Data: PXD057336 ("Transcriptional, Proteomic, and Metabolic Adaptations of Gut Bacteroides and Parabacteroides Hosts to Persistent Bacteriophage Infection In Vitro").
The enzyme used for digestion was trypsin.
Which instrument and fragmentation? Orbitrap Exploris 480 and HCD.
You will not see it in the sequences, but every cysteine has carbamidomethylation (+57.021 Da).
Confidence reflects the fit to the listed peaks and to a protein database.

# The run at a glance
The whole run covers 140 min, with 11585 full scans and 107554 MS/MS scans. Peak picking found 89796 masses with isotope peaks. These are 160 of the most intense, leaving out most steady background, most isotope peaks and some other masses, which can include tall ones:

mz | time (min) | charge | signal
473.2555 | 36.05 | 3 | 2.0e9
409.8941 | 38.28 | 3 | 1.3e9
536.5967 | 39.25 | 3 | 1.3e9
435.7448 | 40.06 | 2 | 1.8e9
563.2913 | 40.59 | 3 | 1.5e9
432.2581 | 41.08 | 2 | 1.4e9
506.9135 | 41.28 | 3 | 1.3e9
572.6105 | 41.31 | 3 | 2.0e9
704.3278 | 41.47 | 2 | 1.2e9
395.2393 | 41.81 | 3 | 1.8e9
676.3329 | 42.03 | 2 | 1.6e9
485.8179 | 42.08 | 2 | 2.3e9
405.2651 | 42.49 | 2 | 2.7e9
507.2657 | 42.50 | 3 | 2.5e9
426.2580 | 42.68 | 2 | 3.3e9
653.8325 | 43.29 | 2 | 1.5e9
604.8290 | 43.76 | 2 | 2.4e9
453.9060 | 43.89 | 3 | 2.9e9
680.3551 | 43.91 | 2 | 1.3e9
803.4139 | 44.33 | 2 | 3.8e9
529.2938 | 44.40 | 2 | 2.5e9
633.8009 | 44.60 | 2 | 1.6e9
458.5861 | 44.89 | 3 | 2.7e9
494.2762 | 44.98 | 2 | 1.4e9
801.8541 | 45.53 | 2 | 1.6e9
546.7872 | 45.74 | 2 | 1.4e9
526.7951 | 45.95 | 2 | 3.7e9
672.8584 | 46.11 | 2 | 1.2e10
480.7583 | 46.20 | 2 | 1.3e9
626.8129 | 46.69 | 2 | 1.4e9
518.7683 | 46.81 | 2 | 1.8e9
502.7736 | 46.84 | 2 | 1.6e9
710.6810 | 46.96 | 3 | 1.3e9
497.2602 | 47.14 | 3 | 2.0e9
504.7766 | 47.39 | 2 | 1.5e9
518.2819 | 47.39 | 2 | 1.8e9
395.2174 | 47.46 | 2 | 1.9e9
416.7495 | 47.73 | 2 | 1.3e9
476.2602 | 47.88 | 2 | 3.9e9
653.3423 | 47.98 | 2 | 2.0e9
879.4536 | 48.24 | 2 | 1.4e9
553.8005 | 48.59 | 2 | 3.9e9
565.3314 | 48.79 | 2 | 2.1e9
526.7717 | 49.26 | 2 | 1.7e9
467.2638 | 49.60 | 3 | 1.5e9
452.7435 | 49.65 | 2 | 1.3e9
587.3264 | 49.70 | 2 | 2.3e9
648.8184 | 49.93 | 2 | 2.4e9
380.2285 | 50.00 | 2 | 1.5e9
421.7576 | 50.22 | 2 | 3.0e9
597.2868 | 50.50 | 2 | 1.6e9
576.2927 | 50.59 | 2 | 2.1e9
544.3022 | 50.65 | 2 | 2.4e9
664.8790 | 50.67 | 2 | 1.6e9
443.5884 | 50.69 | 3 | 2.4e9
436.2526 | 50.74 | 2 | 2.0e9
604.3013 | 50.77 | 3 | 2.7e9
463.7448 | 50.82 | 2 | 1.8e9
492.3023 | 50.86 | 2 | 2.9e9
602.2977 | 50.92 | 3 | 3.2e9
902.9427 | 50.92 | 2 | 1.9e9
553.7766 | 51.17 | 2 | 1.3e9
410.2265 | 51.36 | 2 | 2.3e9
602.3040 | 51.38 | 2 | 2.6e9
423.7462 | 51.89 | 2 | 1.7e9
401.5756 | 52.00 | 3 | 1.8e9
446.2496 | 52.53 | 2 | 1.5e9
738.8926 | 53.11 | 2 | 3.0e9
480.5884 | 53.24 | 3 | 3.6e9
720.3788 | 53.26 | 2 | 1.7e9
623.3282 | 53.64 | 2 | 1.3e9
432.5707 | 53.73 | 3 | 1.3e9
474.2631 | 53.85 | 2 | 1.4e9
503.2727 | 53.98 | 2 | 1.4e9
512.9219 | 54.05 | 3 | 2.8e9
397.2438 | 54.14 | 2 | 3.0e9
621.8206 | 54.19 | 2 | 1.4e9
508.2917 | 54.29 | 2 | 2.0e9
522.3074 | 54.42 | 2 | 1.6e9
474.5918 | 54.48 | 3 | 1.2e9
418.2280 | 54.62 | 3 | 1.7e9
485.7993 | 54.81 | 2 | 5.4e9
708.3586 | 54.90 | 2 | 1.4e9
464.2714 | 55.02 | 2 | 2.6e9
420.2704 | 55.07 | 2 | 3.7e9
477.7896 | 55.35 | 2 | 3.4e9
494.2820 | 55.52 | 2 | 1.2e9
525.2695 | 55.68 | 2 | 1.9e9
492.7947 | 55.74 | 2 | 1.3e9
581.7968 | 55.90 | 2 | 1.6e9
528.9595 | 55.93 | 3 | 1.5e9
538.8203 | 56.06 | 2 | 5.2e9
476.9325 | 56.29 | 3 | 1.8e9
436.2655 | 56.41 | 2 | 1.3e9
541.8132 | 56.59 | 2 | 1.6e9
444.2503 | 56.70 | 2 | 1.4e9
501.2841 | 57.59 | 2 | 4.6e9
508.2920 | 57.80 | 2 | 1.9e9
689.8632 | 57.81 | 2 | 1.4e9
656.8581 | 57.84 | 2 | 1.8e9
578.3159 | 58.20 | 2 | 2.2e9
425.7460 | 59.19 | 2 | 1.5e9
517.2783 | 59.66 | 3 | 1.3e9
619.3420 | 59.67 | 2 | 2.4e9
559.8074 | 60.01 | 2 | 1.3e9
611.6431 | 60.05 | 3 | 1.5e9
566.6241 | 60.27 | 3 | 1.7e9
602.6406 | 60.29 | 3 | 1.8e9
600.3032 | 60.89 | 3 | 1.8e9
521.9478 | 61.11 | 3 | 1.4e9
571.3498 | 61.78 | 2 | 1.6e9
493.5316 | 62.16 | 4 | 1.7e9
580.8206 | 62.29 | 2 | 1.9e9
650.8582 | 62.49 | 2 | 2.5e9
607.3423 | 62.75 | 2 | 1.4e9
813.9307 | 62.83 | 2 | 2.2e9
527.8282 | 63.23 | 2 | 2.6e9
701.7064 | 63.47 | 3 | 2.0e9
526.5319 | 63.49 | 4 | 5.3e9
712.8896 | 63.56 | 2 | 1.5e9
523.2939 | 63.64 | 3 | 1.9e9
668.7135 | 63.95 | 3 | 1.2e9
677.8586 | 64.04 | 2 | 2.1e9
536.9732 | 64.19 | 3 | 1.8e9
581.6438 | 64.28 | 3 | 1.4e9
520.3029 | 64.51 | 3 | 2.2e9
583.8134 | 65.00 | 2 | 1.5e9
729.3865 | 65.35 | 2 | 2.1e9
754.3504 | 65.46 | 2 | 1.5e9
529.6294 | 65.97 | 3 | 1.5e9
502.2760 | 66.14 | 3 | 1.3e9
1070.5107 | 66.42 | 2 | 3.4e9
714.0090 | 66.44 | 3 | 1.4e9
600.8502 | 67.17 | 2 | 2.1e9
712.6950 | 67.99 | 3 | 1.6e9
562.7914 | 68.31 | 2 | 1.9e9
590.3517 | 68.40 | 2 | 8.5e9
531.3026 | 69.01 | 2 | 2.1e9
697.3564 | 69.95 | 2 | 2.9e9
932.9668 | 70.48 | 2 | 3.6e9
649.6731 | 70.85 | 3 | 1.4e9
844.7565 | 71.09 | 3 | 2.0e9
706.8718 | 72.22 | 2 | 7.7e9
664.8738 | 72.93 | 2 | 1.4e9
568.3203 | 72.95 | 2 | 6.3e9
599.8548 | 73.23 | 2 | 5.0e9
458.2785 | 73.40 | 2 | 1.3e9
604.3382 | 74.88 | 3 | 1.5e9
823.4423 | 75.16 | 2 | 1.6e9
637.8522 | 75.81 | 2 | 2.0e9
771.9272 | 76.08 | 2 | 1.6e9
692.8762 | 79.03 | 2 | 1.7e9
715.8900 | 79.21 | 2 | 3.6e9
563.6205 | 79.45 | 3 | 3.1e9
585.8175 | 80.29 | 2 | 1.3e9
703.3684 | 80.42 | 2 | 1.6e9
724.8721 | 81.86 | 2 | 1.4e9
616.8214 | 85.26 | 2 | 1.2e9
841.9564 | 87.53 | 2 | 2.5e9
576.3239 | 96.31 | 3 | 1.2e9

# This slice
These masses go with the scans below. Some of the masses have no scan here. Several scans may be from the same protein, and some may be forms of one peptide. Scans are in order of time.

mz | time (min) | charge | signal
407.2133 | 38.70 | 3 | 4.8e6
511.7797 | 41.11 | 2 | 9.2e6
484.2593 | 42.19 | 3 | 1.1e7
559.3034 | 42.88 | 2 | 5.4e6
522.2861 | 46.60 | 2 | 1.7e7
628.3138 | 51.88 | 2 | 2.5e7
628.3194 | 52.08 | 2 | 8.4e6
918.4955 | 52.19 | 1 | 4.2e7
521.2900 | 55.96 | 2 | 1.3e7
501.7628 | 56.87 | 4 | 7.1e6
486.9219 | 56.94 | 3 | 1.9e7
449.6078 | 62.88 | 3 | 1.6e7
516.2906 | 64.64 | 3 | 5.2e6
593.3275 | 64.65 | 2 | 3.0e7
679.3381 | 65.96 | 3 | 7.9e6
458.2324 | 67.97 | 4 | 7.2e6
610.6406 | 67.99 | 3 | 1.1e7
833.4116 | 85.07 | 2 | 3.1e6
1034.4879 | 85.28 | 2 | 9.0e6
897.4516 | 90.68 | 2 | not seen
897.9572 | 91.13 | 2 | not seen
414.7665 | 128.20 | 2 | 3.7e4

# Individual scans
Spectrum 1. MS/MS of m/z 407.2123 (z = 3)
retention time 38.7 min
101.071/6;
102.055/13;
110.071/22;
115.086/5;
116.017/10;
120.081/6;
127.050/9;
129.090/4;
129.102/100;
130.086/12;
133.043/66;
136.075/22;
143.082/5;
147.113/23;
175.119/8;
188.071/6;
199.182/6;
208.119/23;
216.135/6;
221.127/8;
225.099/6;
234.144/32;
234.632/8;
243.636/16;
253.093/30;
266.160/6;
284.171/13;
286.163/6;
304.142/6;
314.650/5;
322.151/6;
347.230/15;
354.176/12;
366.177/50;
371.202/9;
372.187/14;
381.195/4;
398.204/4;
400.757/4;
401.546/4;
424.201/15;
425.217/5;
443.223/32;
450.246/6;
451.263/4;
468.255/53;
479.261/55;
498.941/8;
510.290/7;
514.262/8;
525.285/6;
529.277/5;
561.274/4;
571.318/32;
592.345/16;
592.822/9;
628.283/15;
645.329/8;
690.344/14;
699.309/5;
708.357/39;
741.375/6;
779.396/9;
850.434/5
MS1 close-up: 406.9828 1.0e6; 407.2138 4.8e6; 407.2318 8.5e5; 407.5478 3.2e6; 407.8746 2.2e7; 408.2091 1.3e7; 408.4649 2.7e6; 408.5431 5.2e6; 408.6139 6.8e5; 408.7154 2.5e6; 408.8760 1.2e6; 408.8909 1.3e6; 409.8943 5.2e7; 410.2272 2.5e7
Possible peptides:
#1 DHIIICPSHK | 99%
From: Arylsulfatase (DWX27_16320, A0AAQ0RSC1, Bacteroides intestinalis)
Annotated peaks:
y1-H2O 129.10
imm C(cam) 133.04
b4 479.26
y4 468.26
b3 366.18
b2 253.09
y1 147.11
imm H 110.07
b5 592.35
y5 628.28
y2 284.17
y3-NH3 354.18
y1-NH3 130.09
y3 371.20
b2²⁺ 127.05
y4²⁺ 234.63
y2-H2O 266.16
int. PSH 322.15
y4-H2O 450.25
y6 741.38
a2 225.10
int. PSH-H2O 304.14
b7²⁺ 425.22
y5²⁺ 314.65
a4 451.26

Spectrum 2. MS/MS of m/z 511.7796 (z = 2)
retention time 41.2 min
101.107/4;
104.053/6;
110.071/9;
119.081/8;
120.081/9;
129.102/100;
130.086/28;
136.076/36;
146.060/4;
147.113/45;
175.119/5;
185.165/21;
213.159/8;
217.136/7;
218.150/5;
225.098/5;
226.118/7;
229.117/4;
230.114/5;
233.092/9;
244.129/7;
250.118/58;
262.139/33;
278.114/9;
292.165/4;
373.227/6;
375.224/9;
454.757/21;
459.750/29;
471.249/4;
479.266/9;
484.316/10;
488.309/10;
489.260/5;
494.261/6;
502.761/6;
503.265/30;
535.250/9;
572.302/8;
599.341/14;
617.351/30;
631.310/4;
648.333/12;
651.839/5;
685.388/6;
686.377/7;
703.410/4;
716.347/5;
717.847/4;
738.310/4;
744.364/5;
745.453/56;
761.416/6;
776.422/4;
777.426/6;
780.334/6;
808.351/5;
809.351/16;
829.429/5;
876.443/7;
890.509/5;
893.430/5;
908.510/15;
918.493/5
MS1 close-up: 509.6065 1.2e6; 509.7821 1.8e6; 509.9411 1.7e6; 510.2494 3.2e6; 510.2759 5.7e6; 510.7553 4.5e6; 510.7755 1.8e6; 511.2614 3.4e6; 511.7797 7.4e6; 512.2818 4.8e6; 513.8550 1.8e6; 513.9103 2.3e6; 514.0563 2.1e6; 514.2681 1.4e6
Possible peptides:
#1 NYKELIDK | 99%
From: Long-chain fatty acid--CoA ligase (DWX27_02440, A0A3E4KN69, Bacteroides intestinalis)
Annotated peaks:
y1-H2O 129.10
a2 250.12
y6 745.45
y1 147.11
imm Y 136.08
y2 262.14
precursor-NH3²⁺ 503.27
y5 617.35
y1-NH3 130.09
y7²⁺ 454.76
y7 908.51
y5-H2O 599.34
b5 648.33
y4 488.31
int. KELI 484.32
b4 535.25
b2 278.11
y3 375.22
y2-H2O 244.13
b7 876.44
b6 761.42
y6²⁺ 373.23
imm K 101.11
int. ID 229.12
int. YK 292.17
b5-NH3 631.31

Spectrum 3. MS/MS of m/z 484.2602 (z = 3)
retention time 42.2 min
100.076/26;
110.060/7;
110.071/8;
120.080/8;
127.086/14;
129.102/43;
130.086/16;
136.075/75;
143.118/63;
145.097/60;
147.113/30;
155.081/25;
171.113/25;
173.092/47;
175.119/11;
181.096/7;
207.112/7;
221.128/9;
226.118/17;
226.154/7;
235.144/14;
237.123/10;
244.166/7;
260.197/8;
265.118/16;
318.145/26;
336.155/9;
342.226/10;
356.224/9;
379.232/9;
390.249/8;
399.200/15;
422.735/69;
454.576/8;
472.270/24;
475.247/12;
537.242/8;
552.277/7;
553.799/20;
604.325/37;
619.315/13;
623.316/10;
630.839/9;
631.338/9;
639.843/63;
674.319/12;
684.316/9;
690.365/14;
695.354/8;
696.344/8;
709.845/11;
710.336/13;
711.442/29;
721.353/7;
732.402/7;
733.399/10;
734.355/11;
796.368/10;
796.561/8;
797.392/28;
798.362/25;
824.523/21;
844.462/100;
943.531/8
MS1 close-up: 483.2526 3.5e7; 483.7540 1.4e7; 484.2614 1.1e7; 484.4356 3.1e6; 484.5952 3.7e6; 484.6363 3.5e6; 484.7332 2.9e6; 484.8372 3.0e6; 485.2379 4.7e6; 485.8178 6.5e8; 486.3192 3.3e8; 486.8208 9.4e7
Possible peptides:
#1 KD[Dehydrated]TYPIFNETLK | 35%
#2 KDTYPIFNET[Dehydrated]LK | 15%
#3 KDT[Dehydrated]YPIFNETLK | 10%
#4 KDTYPIFNE[Dehydrated]TLK | 5%
From: histidine kinase (rcsC_7, A0A174XBW5, Parabacteroides distasonis), if the peptide is right
Annotated peaks for the leading candidate:
imm Y 136.08
y1-H2O 129.10
y5 604.33
y1 147.11
b3-H2O²⁺ 155.08
y4-H2O 472.27
y9-H2O²⁺ 553.80
b2 226.12
y1-NH3 130.09
y6-H2O 733.40
imm F 120.08
b9-NH3²⁺ 537.24
y8-H2O 943.53
y2 260.20

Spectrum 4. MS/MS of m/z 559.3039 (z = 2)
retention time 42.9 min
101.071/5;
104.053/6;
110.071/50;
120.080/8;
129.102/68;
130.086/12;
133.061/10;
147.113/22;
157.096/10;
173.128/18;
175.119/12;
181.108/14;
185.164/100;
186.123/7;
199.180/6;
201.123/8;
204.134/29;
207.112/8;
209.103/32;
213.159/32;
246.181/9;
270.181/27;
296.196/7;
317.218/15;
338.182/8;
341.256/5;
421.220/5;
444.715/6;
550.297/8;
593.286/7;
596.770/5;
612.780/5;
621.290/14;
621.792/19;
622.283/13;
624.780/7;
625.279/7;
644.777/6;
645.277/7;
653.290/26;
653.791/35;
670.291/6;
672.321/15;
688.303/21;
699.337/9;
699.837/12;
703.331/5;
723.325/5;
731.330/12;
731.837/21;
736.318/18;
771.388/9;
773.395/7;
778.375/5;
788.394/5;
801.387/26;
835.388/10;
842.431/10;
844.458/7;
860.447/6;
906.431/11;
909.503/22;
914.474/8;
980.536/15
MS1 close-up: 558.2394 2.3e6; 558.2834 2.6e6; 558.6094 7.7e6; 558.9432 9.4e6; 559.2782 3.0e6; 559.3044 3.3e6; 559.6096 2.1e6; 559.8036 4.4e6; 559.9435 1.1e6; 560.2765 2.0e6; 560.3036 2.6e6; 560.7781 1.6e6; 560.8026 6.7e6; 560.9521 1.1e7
Possible peptides:
#1 HAGYSTAIIGK | 99%
From: Arylsulfatase (DWX27_16320, A0AAQ0RSC1, Bacteroides intestinalis)
Annotated peaks:
y1-H2O 129.10
imm H 110.07
b2 209.10
y2 204.13
b8 801.39
y1 147.11
y9 909.50
b7 688.30
y3 317.22
y10 980.54
a2 181.11
y1-NH3 130.09
b9 914.47
precursor-H2O²⁺ 550.30
a8 773.40
y2-H2O 186.12
b7-H2O 670.29

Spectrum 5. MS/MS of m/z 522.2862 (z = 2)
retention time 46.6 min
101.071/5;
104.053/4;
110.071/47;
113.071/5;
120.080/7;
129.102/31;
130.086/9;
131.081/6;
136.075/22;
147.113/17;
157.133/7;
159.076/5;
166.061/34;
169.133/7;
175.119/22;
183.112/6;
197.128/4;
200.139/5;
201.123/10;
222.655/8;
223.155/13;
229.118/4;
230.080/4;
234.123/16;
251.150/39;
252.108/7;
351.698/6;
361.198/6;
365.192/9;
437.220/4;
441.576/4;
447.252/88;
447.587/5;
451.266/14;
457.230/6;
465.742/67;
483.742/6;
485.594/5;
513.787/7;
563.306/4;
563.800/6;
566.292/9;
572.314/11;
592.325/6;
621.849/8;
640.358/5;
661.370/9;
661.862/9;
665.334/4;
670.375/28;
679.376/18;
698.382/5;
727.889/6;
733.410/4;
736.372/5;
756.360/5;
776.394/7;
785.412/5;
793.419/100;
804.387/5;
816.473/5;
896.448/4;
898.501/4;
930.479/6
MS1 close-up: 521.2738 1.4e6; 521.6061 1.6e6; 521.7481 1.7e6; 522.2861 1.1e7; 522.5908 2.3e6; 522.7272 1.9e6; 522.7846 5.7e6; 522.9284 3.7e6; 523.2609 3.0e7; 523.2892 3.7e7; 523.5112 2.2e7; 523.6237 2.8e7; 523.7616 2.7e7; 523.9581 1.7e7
Possible peptides:
#1 IHNIDYLR | 90%
#2 IHNLDYLR | 10%
From: Long-chain fatty acid--CoA ligase (DWX27_02440, A0A3E4KN69, Bacteroides intestinalis)
Annotated peaks for the leading candidate:
y6 793.42
y7²⁺ 465.74
imm H 110.07
b2 251.15
y1 175.12
imm Y 136.08
y5 679.38
y3 451.27
a2 223.16
int. ID-CO 201.12
y4 566.29
y5-H2O 661.37
b3 365.19
y6-NH3 776.39
int. HN 252.11
y7-NH3²⁺ 457.23
y7 930.48
b6 756.36
int. ID 229.12

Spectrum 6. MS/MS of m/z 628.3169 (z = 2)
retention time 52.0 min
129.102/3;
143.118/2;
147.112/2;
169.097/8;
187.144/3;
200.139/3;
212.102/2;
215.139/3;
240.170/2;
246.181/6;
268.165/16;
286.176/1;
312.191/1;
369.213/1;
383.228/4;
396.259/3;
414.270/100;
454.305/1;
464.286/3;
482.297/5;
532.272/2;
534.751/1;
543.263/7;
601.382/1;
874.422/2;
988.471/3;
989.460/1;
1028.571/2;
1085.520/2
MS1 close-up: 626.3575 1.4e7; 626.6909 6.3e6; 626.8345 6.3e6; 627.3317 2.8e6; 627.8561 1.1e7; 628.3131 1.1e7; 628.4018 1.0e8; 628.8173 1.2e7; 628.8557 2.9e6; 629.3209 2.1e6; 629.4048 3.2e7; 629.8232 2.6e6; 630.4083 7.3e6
Possible peptides:
#1 GLPNNDIVEER | 90%
From: Long-chain fatty acid--CoA ligase (DWX27_02440, A0A3E4KN69, Bacteroides intestinalis)
Annotated peaks:
b3 268.17
y9²⁺ 543.26
y8 988.47
a2 143.12
y7 874.42
a3 240.17
y4 532.27
y9 1085.52
y9-NH3²⁺ 534.75

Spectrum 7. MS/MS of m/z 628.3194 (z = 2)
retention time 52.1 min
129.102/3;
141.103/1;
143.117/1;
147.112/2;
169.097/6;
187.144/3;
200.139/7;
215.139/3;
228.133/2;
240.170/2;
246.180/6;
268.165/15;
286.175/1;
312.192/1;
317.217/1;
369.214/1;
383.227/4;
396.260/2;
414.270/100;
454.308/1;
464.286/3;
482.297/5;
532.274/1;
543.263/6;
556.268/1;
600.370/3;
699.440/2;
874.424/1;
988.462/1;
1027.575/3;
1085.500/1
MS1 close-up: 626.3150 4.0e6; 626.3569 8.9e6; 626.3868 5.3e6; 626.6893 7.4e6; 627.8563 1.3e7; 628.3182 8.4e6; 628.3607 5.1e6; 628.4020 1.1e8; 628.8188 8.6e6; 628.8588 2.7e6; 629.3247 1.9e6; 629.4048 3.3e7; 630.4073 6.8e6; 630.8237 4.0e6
The same precursor as scan 6 and at about the same time. Shared peaks include scan 6's b3, y4, y7, y8 and y9²⁺.
Possible peptides:
#1 GLPNNDIVEER | 90%
From: Long-chain fatty acid--CoA ligase (DWX27_02440, A0A3E4KN69, Bacteroides intestinalis)
Annotated peaks:
b3 268.17
y9²⁺ 543.26
a3 240.17
a2 143.12
y7 874.42
y8 988.46
y4 532.27
Apparently also in the isolation window: NIDNVVPDKLK, charge 2, m/z 627.86; its peaks: y1 147.11, b2 228.13, b5 556.27, y5 600.37, y6 699.44, y9 1027.58

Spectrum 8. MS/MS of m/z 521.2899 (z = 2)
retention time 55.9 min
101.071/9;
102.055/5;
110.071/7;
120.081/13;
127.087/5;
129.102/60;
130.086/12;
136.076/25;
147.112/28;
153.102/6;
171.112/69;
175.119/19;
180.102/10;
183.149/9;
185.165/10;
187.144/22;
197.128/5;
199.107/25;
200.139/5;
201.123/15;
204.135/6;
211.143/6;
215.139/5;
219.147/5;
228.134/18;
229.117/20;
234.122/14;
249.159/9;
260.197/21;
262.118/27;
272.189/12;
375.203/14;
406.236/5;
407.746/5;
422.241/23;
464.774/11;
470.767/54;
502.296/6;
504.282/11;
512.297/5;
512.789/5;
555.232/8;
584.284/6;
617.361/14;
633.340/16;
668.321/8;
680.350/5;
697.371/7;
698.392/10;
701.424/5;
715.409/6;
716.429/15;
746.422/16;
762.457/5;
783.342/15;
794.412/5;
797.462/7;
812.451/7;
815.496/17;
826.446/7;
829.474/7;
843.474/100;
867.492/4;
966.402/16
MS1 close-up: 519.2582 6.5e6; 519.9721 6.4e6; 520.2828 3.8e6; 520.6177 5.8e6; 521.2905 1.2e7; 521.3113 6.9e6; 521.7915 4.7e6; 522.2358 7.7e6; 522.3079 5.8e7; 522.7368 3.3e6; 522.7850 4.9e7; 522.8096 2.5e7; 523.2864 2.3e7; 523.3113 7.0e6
Possible peptides:
#1 TPPLMNQLK | 99%
From: Long-chain fatty acid--CoA ligase (DWX27_02440, A0A3E4KN69, Bacteroides intestinalis)
Annotated peaks:
y7 843.47
a2 171.11
y1-H2O 129.10
y8²⁺ 470.77
y1 147.11
b2 199.11
y7²⁺ 422.24
y2 260.20
y6 746.42
y5 633.34
y1-NH3 130.09
imm Q 101.07
int. PLMNQL 697.37
y7-NH3 826.45
int. PLMNQ 584.28
y4 502.30

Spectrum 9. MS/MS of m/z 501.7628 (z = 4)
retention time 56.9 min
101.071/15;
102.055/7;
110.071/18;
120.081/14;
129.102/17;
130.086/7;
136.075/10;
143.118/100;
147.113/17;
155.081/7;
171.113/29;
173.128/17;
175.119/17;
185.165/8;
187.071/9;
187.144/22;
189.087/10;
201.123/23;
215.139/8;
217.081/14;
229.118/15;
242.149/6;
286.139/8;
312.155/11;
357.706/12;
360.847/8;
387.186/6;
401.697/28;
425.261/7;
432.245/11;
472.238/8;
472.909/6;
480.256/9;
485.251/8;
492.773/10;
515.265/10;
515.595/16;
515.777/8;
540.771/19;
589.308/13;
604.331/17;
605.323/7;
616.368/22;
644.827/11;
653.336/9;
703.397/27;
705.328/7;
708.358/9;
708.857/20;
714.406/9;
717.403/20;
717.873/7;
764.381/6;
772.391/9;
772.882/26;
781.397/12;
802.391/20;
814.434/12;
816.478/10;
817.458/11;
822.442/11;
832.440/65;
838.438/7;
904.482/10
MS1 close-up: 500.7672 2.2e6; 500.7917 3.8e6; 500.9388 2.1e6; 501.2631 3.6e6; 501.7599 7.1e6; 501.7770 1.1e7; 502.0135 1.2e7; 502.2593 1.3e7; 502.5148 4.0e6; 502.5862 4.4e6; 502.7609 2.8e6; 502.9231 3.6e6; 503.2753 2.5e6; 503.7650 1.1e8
Possible peptides:
#1 IDTLQQQFAHYEQVKR | 99%
From: Long-chain fatty acid--CoA ligase (DWX27_02440, A0A3E4KN69, Bacteroides intestinalis)
Annotated peaks:
y12-NH3²⁺ 772.88
a2 201.12
y11-NH3²⁺ 708.86
imm H 110.07
y1 175.12
b2 229.12
imm Q 101.07
imm F 120.08
y9²⁺ 589.31
y12²⁺ 781.40
y10-NH3²⁺ 644.83
b3-H2O 312.16
y6 822.44
imm Y 136.08
y11-H2O²⁺ 708.36
y12-H2O²⁺ 772.39
y10²⁺ 653.34
y7²⁺ 480.26
y8²⁺ 515.78
imm E 102.06

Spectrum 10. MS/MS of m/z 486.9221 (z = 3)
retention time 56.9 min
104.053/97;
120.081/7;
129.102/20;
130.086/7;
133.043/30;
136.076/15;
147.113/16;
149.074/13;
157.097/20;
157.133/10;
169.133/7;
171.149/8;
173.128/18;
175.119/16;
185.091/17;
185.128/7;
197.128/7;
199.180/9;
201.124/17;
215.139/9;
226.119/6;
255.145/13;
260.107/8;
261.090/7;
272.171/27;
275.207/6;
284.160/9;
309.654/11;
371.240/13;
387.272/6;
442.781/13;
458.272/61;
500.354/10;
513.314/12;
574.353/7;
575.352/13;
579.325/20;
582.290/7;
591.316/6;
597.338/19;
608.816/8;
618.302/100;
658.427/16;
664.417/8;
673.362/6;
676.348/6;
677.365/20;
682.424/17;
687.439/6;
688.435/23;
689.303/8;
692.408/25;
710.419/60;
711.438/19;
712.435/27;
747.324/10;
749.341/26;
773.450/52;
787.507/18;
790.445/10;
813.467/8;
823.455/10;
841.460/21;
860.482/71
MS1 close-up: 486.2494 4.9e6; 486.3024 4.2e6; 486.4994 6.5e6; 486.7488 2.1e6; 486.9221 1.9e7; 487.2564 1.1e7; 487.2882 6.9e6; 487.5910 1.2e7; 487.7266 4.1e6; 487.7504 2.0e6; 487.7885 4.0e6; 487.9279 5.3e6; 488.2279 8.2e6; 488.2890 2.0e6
Possible peptides:
#1 EIRPTLMCSVPR | 99%
From: Long-chain fatty acid--CoA ligase (DWX27_02440, A0A3E4KN69, Bacteroides intestinalis)
Annotated peaks:
y5 618.30
imm M 104.05
y4 458.27
b6 710.42
imm C(cam) 133.04
y2 272.17
y6 749.34
b6-H2O 692.41
b7 841.46
b5-H2O 579.33
b5 597.34
a6 682.42
y1 175.12
y2-NH3 255.15
y3 371.24
y5²⁺ 309.65
b7-H2O 823.46
int. SVP 284.16
a2 215.14
a7 813.47
y10²⁺ 608.82
int. VP 197.13
int. VP-CO 169.13
Apparently also in the isolation window: ISDGTLVLR, charge 2, m/z 487.29; its peaks: b2 201.12, y3 387.27, y4 500.35, y6 658.43, y7 773.45, y8 860.48

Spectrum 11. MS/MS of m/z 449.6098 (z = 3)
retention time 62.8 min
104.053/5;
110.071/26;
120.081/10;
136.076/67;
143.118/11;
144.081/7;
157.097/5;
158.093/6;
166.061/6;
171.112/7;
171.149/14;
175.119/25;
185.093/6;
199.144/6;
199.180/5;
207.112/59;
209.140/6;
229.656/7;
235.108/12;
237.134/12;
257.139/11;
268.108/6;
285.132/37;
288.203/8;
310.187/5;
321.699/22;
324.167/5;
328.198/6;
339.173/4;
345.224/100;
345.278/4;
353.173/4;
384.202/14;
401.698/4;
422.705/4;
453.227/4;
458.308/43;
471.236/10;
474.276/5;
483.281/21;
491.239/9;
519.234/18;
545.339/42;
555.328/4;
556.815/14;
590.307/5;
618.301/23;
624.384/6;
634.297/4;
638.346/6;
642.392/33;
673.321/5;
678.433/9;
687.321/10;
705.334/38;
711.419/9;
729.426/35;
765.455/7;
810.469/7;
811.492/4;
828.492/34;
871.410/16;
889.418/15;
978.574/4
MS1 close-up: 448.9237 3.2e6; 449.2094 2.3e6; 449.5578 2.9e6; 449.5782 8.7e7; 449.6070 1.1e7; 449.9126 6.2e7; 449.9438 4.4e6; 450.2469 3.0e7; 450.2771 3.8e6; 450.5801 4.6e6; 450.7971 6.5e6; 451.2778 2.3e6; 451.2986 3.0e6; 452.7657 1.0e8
Possible peptides:
#1 VVAVNVSPLLAHK | 90%
From: Phospholipase (DWX27_04660, A0A3E4L280, Bacteroides intestinalis)
Annotated peaks:
imm H 110.07
a2 171.15
y6 678.43
y7 765.46
b2 199.14
y12²⁺ 624.38
y9 978.57
Apparently also in the isolation window: AYFHVSPSIGIR, charge 3, m/z 449.58; its peaks: y1 175.12, b2 235.11, y2 288.20, y3 345.22, y4 458.31, b4 519.23, y5 545.34, b5 618.30, y6 642.39, b6 705.33, y7 729.43, y8 828.49, b8 889.42

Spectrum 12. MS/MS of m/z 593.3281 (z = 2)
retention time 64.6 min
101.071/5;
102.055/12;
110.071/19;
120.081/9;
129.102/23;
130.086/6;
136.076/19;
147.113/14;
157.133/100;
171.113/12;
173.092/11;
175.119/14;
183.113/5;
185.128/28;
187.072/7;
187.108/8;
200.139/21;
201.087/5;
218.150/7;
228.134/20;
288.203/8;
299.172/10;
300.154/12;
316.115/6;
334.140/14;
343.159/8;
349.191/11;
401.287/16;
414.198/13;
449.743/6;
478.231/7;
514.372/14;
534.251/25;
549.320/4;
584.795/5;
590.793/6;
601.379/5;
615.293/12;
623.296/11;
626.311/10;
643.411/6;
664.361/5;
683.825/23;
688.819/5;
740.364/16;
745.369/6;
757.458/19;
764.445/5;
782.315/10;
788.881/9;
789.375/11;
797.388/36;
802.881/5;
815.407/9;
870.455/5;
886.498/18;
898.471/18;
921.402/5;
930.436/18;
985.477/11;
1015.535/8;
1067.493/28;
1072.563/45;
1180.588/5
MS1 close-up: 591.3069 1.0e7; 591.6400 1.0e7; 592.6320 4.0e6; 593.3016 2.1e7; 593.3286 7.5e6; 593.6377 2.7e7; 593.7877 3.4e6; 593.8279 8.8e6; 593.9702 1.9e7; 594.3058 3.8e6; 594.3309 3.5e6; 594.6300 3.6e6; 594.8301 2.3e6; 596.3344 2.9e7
Possible peptides:
#1 IGEENEILLR | 99%
From: Long-chain fatty acid--CoA ligase (DWX27_02440, A0A3E4KN69, Bacteroides intestinalis)
Annotated peaks:
y9 1072.56
y6 757.46
y7 886.50
y3 401.29
y1 175.12
y4 514.37
b2 171.11
b3 300.15
imm E 102.06
y2 288.20
y8 1015.54
y5 643.41
Apparently also in the isolation window: ALNLDAIHDTVHEMAK, charge 3, m/z 593.30; its peaks: y1 147.11, b2 185.13, y2 218.15, b3 299.17, y3 349.19, y4 478.23, y5 615.29, y7 815.41, y8 930.44, y9 1067.49

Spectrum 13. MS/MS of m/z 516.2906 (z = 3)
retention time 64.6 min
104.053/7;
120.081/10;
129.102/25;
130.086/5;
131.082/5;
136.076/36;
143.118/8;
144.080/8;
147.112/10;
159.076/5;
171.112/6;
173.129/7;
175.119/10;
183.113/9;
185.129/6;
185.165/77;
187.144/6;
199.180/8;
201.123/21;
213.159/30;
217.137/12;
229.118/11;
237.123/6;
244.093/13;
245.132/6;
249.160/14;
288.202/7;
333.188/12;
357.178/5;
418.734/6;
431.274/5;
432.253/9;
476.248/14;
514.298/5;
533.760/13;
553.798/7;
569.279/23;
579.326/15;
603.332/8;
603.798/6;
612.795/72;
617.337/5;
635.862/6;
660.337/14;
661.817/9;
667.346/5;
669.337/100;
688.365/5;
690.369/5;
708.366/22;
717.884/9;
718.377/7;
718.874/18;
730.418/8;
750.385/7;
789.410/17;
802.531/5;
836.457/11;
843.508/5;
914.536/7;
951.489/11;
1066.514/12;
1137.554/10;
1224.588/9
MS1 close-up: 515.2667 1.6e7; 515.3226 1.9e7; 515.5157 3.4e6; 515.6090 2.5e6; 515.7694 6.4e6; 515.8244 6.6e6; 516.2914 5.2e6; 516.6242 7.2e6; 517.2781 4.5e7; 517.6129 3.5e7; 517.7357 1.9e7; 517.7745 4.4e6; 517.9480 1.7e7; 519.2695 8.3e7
Possible peptides:
#1 YIDQIAIIADQRK | 90%
From: Long-chain fatty acid--CoA ligase (DWX27_02440, A0A3E4KN69, Bacteroides intestinalis)
Annotated peaks:
imm Y 136.08
y1-H2O 129.10
a2 249.16
y1 147.11
y6 730.42
y8 914.54
y11²⁺ 635.86
y5 617.34
y7 843.51
y1-NH3 130.09
y3 431.27
Apparently also in the isolation window: LVLSADDKEFVGTR, charge 3, m/z 517.28; its peaks: y1 175.12, b2 213.16, y3 333.19, y5 579.33, y6 708.37, y8 951.49, y9 1066.51, y10 1137.55, y11 1224.59

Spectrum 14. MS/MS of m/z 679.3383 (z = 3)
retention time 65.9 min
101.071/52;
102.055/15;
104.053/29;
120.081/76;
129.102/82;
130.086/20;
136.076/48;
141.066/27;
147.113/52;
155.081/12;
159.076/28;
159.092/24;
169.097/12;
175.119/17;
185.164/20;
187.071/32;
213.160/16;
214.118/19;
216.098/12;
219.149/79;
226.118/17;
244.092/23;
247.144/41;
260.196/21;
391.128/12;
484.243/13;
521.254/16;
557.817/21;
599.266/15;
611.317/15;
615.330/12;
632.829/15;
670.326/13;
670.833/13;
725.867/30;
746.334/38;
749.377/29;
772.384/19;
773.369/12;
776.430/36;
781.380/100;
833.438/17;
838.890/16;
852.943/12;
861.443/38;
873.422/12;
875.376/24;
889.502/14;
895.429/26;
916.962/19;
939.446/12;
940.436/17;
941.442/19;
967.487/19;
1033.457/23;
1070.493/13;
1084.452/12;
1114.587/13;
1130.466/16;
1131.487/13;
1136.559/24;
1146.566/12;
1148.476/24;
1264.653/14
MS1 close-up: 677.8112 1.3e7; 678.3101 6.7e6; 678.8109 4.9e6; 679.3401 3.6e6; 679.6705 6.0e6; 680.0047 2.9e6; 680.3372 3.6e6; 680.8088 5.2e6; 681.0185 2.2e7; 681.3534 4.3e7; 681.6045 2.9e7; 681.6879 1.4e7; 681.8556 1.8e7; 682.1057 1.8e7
Possible peptides:
#1 ADQGTIWKDENNYQIIK | 90%
From: Phospholipase (DWX27_04660, A0A3E4L280, Bacteroides intestinalis)
Annotated peaks:
y1-H2O 129.10
y1 147.11
imm Q 101.07
imm Y 136.08
y14²⁺ 861.44
b2 187.07
y11²⁺ 725.87
a2 159.08
y9 1136.56
imm W 159.09
y2 260.20
y1-NH3 130.09
y15-NH3²⁺ 916.96
imm E 102.06
y10²⁺ 632.83
y10 1264.65

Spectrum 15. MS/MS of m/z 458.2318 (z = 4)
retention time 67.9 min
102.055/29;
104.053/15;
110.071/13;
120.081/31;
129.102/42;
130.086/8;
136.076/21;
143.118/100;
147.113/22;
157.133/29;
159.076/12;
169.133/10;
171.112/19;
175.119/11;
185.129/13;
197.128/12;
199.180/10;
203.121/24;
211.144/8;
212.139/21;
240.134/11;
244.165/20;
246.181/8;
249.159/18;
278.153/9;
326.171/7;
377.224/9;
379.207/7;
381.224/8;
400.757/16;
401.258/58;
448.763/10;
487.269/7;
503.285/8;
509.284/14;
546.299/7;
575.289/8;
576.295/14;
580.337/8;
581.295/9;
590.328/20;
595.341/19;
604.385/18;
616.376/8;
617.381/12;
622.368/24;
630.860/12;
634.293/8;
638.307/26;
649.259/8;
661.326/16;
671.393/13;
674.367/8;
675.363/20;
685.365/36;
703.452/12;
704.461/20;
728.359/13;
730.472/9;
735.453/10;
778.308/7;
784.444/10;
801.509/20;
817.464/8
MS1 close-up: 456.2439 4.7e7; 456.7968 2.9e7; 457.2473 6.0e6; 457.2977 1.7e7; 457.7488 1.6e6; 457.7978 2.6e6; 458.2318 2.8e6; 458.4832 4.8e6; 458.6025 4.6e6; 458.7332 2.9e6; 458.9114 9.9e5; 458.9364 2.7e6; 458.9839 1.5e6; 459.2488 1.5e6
Possible peptides:
#1 GIEYKDMEELLQHPK | 99%
From: Long-chain fatty acid--CoA ligase (DWX27_02440, A0A3E4KN69, Bacteroides intestinalis)
Annotated peaks:
a2 143.12
y1-H2O 129.10
imm E 102.06
y5 622.37
y1 147.11
imm Y 136.08
y2 244.17
b2 171.11
b11²⁺ 661.33
imm M 104.05
y4 509.28
imm H 110.07
y6 735.45
y3 381.22
y1-NH3 130.09
int. LQH 379.21

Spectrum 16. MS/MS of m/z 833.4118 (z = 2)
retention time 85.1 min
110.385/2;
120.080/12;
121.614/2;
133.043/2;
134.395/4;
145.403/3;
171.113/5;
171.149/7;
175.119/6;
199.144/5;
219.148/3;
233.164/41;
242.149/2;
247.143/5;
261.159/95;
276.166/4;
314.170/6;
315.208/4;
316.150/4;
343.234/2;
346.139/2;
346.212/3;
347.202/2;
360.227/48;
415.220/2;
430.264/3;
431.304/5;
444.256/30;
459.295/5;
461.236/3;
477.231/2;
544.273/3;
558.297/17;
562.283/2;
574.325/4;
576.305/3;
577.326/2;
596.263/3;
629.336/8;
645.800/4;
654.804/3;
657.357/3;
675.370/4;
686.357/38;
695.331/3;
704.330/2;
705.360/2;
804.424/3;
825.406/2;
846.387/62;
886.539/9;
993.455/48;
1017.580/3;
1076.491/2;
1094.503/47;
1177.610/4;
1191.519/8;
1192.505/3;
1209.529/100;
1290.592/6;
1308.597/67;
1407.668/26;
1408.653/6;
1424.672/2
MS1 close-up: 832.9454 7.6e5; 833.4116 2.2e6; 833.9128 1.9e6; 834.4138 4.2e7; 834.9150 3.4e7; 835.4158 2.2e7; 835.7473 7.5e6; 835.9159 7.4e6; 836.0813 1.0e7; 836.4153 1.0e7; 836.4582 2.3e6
Possible peptides:
#1 VAASCCMPVLFSPVK | 90%
From: Phospholipase (DWX27_04660, A0A3E4L280, Bacteroides intestinalis)
Annotated peaks:
imm F 120.08
y8 886.54
b2 171.11
y10 1177.61
y4 430.26
y9 1017.58
y12-NH3²⁺ 704.33
y3 343.23
imm C(cam) 133.04
b3 242.15
y12 1424.67

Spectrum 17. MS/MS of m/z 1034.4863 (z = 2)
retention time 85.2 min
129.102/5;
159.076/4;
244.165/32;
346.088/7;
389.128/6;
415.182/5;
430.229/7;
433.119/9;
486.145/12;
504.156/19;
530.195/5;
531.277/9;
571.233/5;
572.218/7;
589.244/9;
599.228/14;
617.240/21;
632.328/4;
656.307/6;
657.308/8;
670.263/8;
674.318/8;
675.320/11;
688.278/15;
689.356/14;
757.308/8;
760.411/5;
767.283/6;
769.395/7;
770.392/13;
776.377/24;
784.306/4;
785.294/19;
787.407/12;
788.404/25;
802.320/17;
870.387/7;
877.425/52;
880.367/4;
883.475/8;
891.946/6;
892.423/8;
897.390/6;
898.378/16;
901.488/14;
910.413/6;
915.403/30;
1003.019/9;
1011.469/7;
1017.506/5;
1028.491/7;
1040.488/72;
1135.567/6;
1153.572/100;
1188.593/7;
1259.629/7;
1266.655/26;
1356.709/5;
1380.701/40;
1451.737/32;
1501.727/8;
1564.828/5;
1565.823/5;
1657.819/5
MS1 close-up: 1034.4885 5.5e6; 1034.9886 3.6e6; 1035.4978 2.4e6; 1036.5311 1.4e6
Possible peptides:
#1 ASDDDLANILYTSGTTGEPK | 99%
From: Long-chain fatty acid--CoA ligase (DWX27_02440, A0A3E4KN69, Bacteroides intestinalis)
Annotated peaks:
y11 1153.57
y10 1040.49
y9 877.43
y13 1380.70
y2 244.17
y14 1451.74
b9 915.40
y12 1266.66
y8 776.38
b6 617.24
b5 504.16
b8-NH3 785.29
b8 802.32
b9-NH3 898.38
b7 688.28
b6-H2O 599.23
b5-H2O 486.15
a6 589.24
y5 531.28
int. SDDD 433.12
b7-H2O 670.26
y4 430.23
int. DDD 346.09
b10 1028.49
b10-NH3 1011.47
y11-H2O 1135.57
b4 389.13
b9-H2O 897.39
int. DDLA 415.18
y15+i 1565.82
y1-H2O 129.10
y15 1564.83
b8-H2O 784.31
b2 159.08
y6 632.33

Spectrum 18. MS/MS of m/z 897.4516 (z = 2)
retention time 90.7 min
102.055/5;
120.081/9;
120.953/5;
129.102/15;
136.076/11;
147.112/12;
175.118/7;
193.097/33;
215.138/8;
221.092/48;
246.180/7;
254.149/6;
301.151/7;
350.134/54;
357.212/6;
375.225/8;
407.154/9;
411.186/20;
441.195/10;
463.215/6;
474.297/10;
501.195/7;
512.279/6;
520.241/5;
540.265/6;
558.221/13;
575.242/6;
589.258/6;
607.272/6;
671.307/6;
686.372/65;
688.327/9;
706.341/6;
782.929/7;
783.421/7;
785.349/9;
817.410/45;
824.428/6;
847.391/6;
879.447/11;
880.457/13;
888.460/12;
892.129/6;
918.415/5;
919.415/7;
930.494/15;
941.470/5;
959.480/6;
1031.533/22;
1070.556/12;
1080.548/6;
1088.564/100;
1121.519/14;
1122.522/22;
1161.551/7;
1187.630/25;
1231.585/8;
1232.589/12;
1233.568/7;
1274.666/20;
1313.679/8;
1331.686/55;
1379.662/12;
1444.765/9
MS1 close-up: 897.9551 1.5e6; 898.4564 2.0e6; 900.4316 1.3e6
Possible peptides:
#1 GYEIGSVGTIMPDVEVK | 99%
From: Long-chain fatty acid--CoA ligase (DWX27_02440, A0A3E4KN69, Bacteroides intestinalis)
Annotated peaks:
y10 1088.56
y6 686.37
y13 1331.69
b3 350.13
b2 221.09
y7 817.41
a2 193.10
y11 1187.63
y9 1031.53
y12 1274.67
y8 930.49
y1-H2O 129.10
y1 147.11
y10-H2O 1070.56
imm Y 136.08
y4 474.30
int. PDVE 441.20
b7-H2O 688.33
y14 1444.77
y13-H2O 1313.68
y3 375.23
int. TI 215.14
int. GSVG 301.15
y2 246.18
b10-H2O 959.48
b4 463.22
b6-H2O 589.26
b7 706.34
int. PDVEV 540.27
y3-H2O 357.21
b6 607.27
imm E 102.06
b5 520.24

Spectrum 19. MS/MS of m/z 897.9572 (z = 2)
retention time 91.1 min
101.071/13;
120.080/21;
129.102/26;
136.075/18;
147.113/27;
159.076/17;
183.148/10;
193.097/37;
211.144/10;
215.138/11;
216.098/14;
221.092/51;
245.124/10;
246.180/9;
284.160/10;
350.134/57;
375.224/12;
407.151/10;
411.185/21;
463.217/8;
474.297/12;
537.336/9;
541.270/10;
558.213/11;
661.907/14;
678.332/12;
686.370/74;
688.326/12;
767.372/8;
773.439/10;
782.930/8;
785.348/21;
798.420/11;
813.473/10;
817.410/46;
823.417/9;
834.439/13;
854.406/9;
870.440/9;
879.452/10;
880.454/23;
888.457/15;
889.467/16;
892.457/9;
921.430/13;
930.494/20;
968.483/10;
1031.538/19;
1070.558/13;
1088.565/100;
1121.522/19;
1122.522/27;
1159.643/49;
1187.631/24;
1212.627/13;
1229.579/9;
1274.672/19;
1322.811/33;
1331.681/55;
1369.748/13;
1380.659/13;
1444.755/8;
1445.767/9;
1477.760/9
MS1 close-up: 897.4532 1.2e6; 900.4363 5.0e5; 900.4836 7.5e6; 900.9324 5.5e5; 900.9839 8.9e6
Possible peptides:
#1 GYEIGSVGTIMPDVEVK as its M+1 isotope | 99%
From: Long-chain fatty acid--CoA ligase (DWX27_02440, A0A3E4KN69, Bacteroides intestinalis)
Annotated peaks:
y10 1088.57
y6 686.37
b3 350.13
y13 1331.68
b2 221.09
y7 817.41
a2 193.10
y1 147.11
y1-H2O 129.10
y11 1187.63
y8 930.49
y9 1031.54
y12 1274.67
imm Y 136.08
int. GT 159.08
y10-H2O 1070.56
b7-H2O 688.33
y3 375.22
int. TI 215.14
y2 246.18
y14+i 1445.77
y14 1444.76
b4 463.22

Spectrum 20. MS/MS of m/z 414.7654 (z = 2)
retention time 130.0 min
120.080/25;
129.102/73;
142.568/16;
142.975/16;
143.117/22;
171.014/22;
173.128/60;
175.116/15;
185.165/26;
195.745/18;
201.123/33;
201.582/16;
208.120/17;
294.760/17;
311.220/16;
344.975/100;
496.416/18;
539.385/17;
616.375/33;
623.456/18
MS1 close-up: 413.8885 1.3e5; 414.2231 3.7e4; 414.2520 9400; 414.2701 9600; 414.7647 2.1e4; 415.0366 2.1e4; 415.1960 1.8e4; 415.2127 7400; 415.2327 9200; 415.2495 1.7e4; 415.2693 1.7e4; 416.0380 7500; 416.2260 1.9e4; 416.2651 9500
Possible peptides: no confident match

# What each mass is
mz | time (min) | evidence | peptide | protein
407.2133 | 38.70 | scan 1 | DHIIICPSHK | Arylsulfatase (A0AAQ0RSC1)
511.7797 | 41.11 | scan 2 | NYKELIDK | Long-chain fatty acid--CoA ligase (A0A3E4KN69)
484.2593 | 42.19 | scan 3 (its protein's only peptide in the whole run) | KD[Dehydrated]TYPIFNETLK (only a guess) | histidine kinase (A0A174XBW5), if the peptide is right (rests on one peptide)
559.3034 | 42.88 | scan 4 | HAGYSTAIIGK | Arylsulfatase (A0AAQ0RSC1)
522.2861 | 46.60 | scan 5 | IHNIDYLR | Long-chain fatty acid--CoA ligase (A0A3E4KN69)
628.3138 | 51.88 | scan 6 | GLPNNDIVEER | Long-chain fatty acid--CoA ligase (A0A3E4KN69)
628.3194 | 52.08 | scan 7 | GLPNNDIVEER | Long-chain fatty acid--CoA ligase (A0A3E4KN69)
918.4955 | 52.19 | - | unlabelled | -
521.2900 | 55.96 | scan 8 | TPPLMNQLK | Long-chain fatty acid--CoA ligase (A0A3E4KN69)
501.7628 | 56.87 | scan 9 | IDTLQQQFAHYEQVKR | Long-chain fatty acid--CoA ligase (A0A3E4KN69)
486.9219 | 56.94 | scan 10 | EIRPTLMCSVPR | Long-chain fatty acid--CoA ligase (A0A3E4KN69)
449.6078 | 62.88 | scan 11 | VVAVNVSPLLAHK | Phospholipase (A0A3E4L280)
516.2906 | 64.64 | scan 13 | YIDQIAIIADQRK | Long-chain fatty acid--CoA ligase (A0A3E4KN69)
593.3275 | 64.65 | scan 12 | IGEENEILLR | Long-chain fatty acid--CoA ligase (A0A3E4KN69)
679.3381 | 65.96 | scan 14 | ADQGTIWKDENNYQIIK | Phospholipase (A0A3E4L280)
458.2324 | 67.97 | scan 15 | GIEYKDMEELLQHPK | Long-chain fatty acid--CoA ligase (A0A3E4KN69)
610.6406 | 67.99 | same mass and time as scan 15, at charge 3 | GIEYKDMEELLQHPK | Long-chain fatty acid--CoA ligase (A0A3E4KN69)
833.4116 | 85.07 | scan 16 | VAASCCMPVLFSPVK | Phospholipase (A0A3E4L280)
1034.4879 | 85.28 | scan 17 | ASDDDLANILYTSGTTGEPK | Long-chain fatty acid--CoA ligase (A0A3E4KN69)
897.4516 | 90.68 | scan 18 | GYEIGSVGTIMPDVEVK | Long-chain fatty acid--CoA ligase (A0A3E4KN69)
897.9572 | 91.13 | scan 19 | GYEIGSVGTIMPDVEVK as its M+1 isotope | Long-chain fatty acid--CoA ligase (A0A3E4KN69)
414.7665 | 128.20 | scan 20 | unlabelled | -

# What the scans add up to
- Scans 1 and 4: 2 peptides of Arylsulfatase (DWX27_16320, A0AAQ0RSC1, Bacteroides intestinalis). These scans cover residues 123-133 and 407-416 of its 517 residues.
- Scans 2, 5, 6, 7, 8, 9, 10, 12, 13, 15, 17, 18 and 19: 11 peptides of Long-chain fatty acid--CoA ligase (DWX27_02440, A0A3E4KN69, Bacteroides intestinalis). These scans cover residues 163-173, 177-196, 265-276, 309-316, 320-328, 394-420, 490-502, 523-537, 546-561 and 590-597 of its 601 residues.
- Scans 11, 14 and 16: 3 peptides of Phospholipase (DWX27_04660, A0A3E4L280, Bacteroides intestinalis). These scans cover residues 140-154, 181-193 and 261-277 of its 277 residues.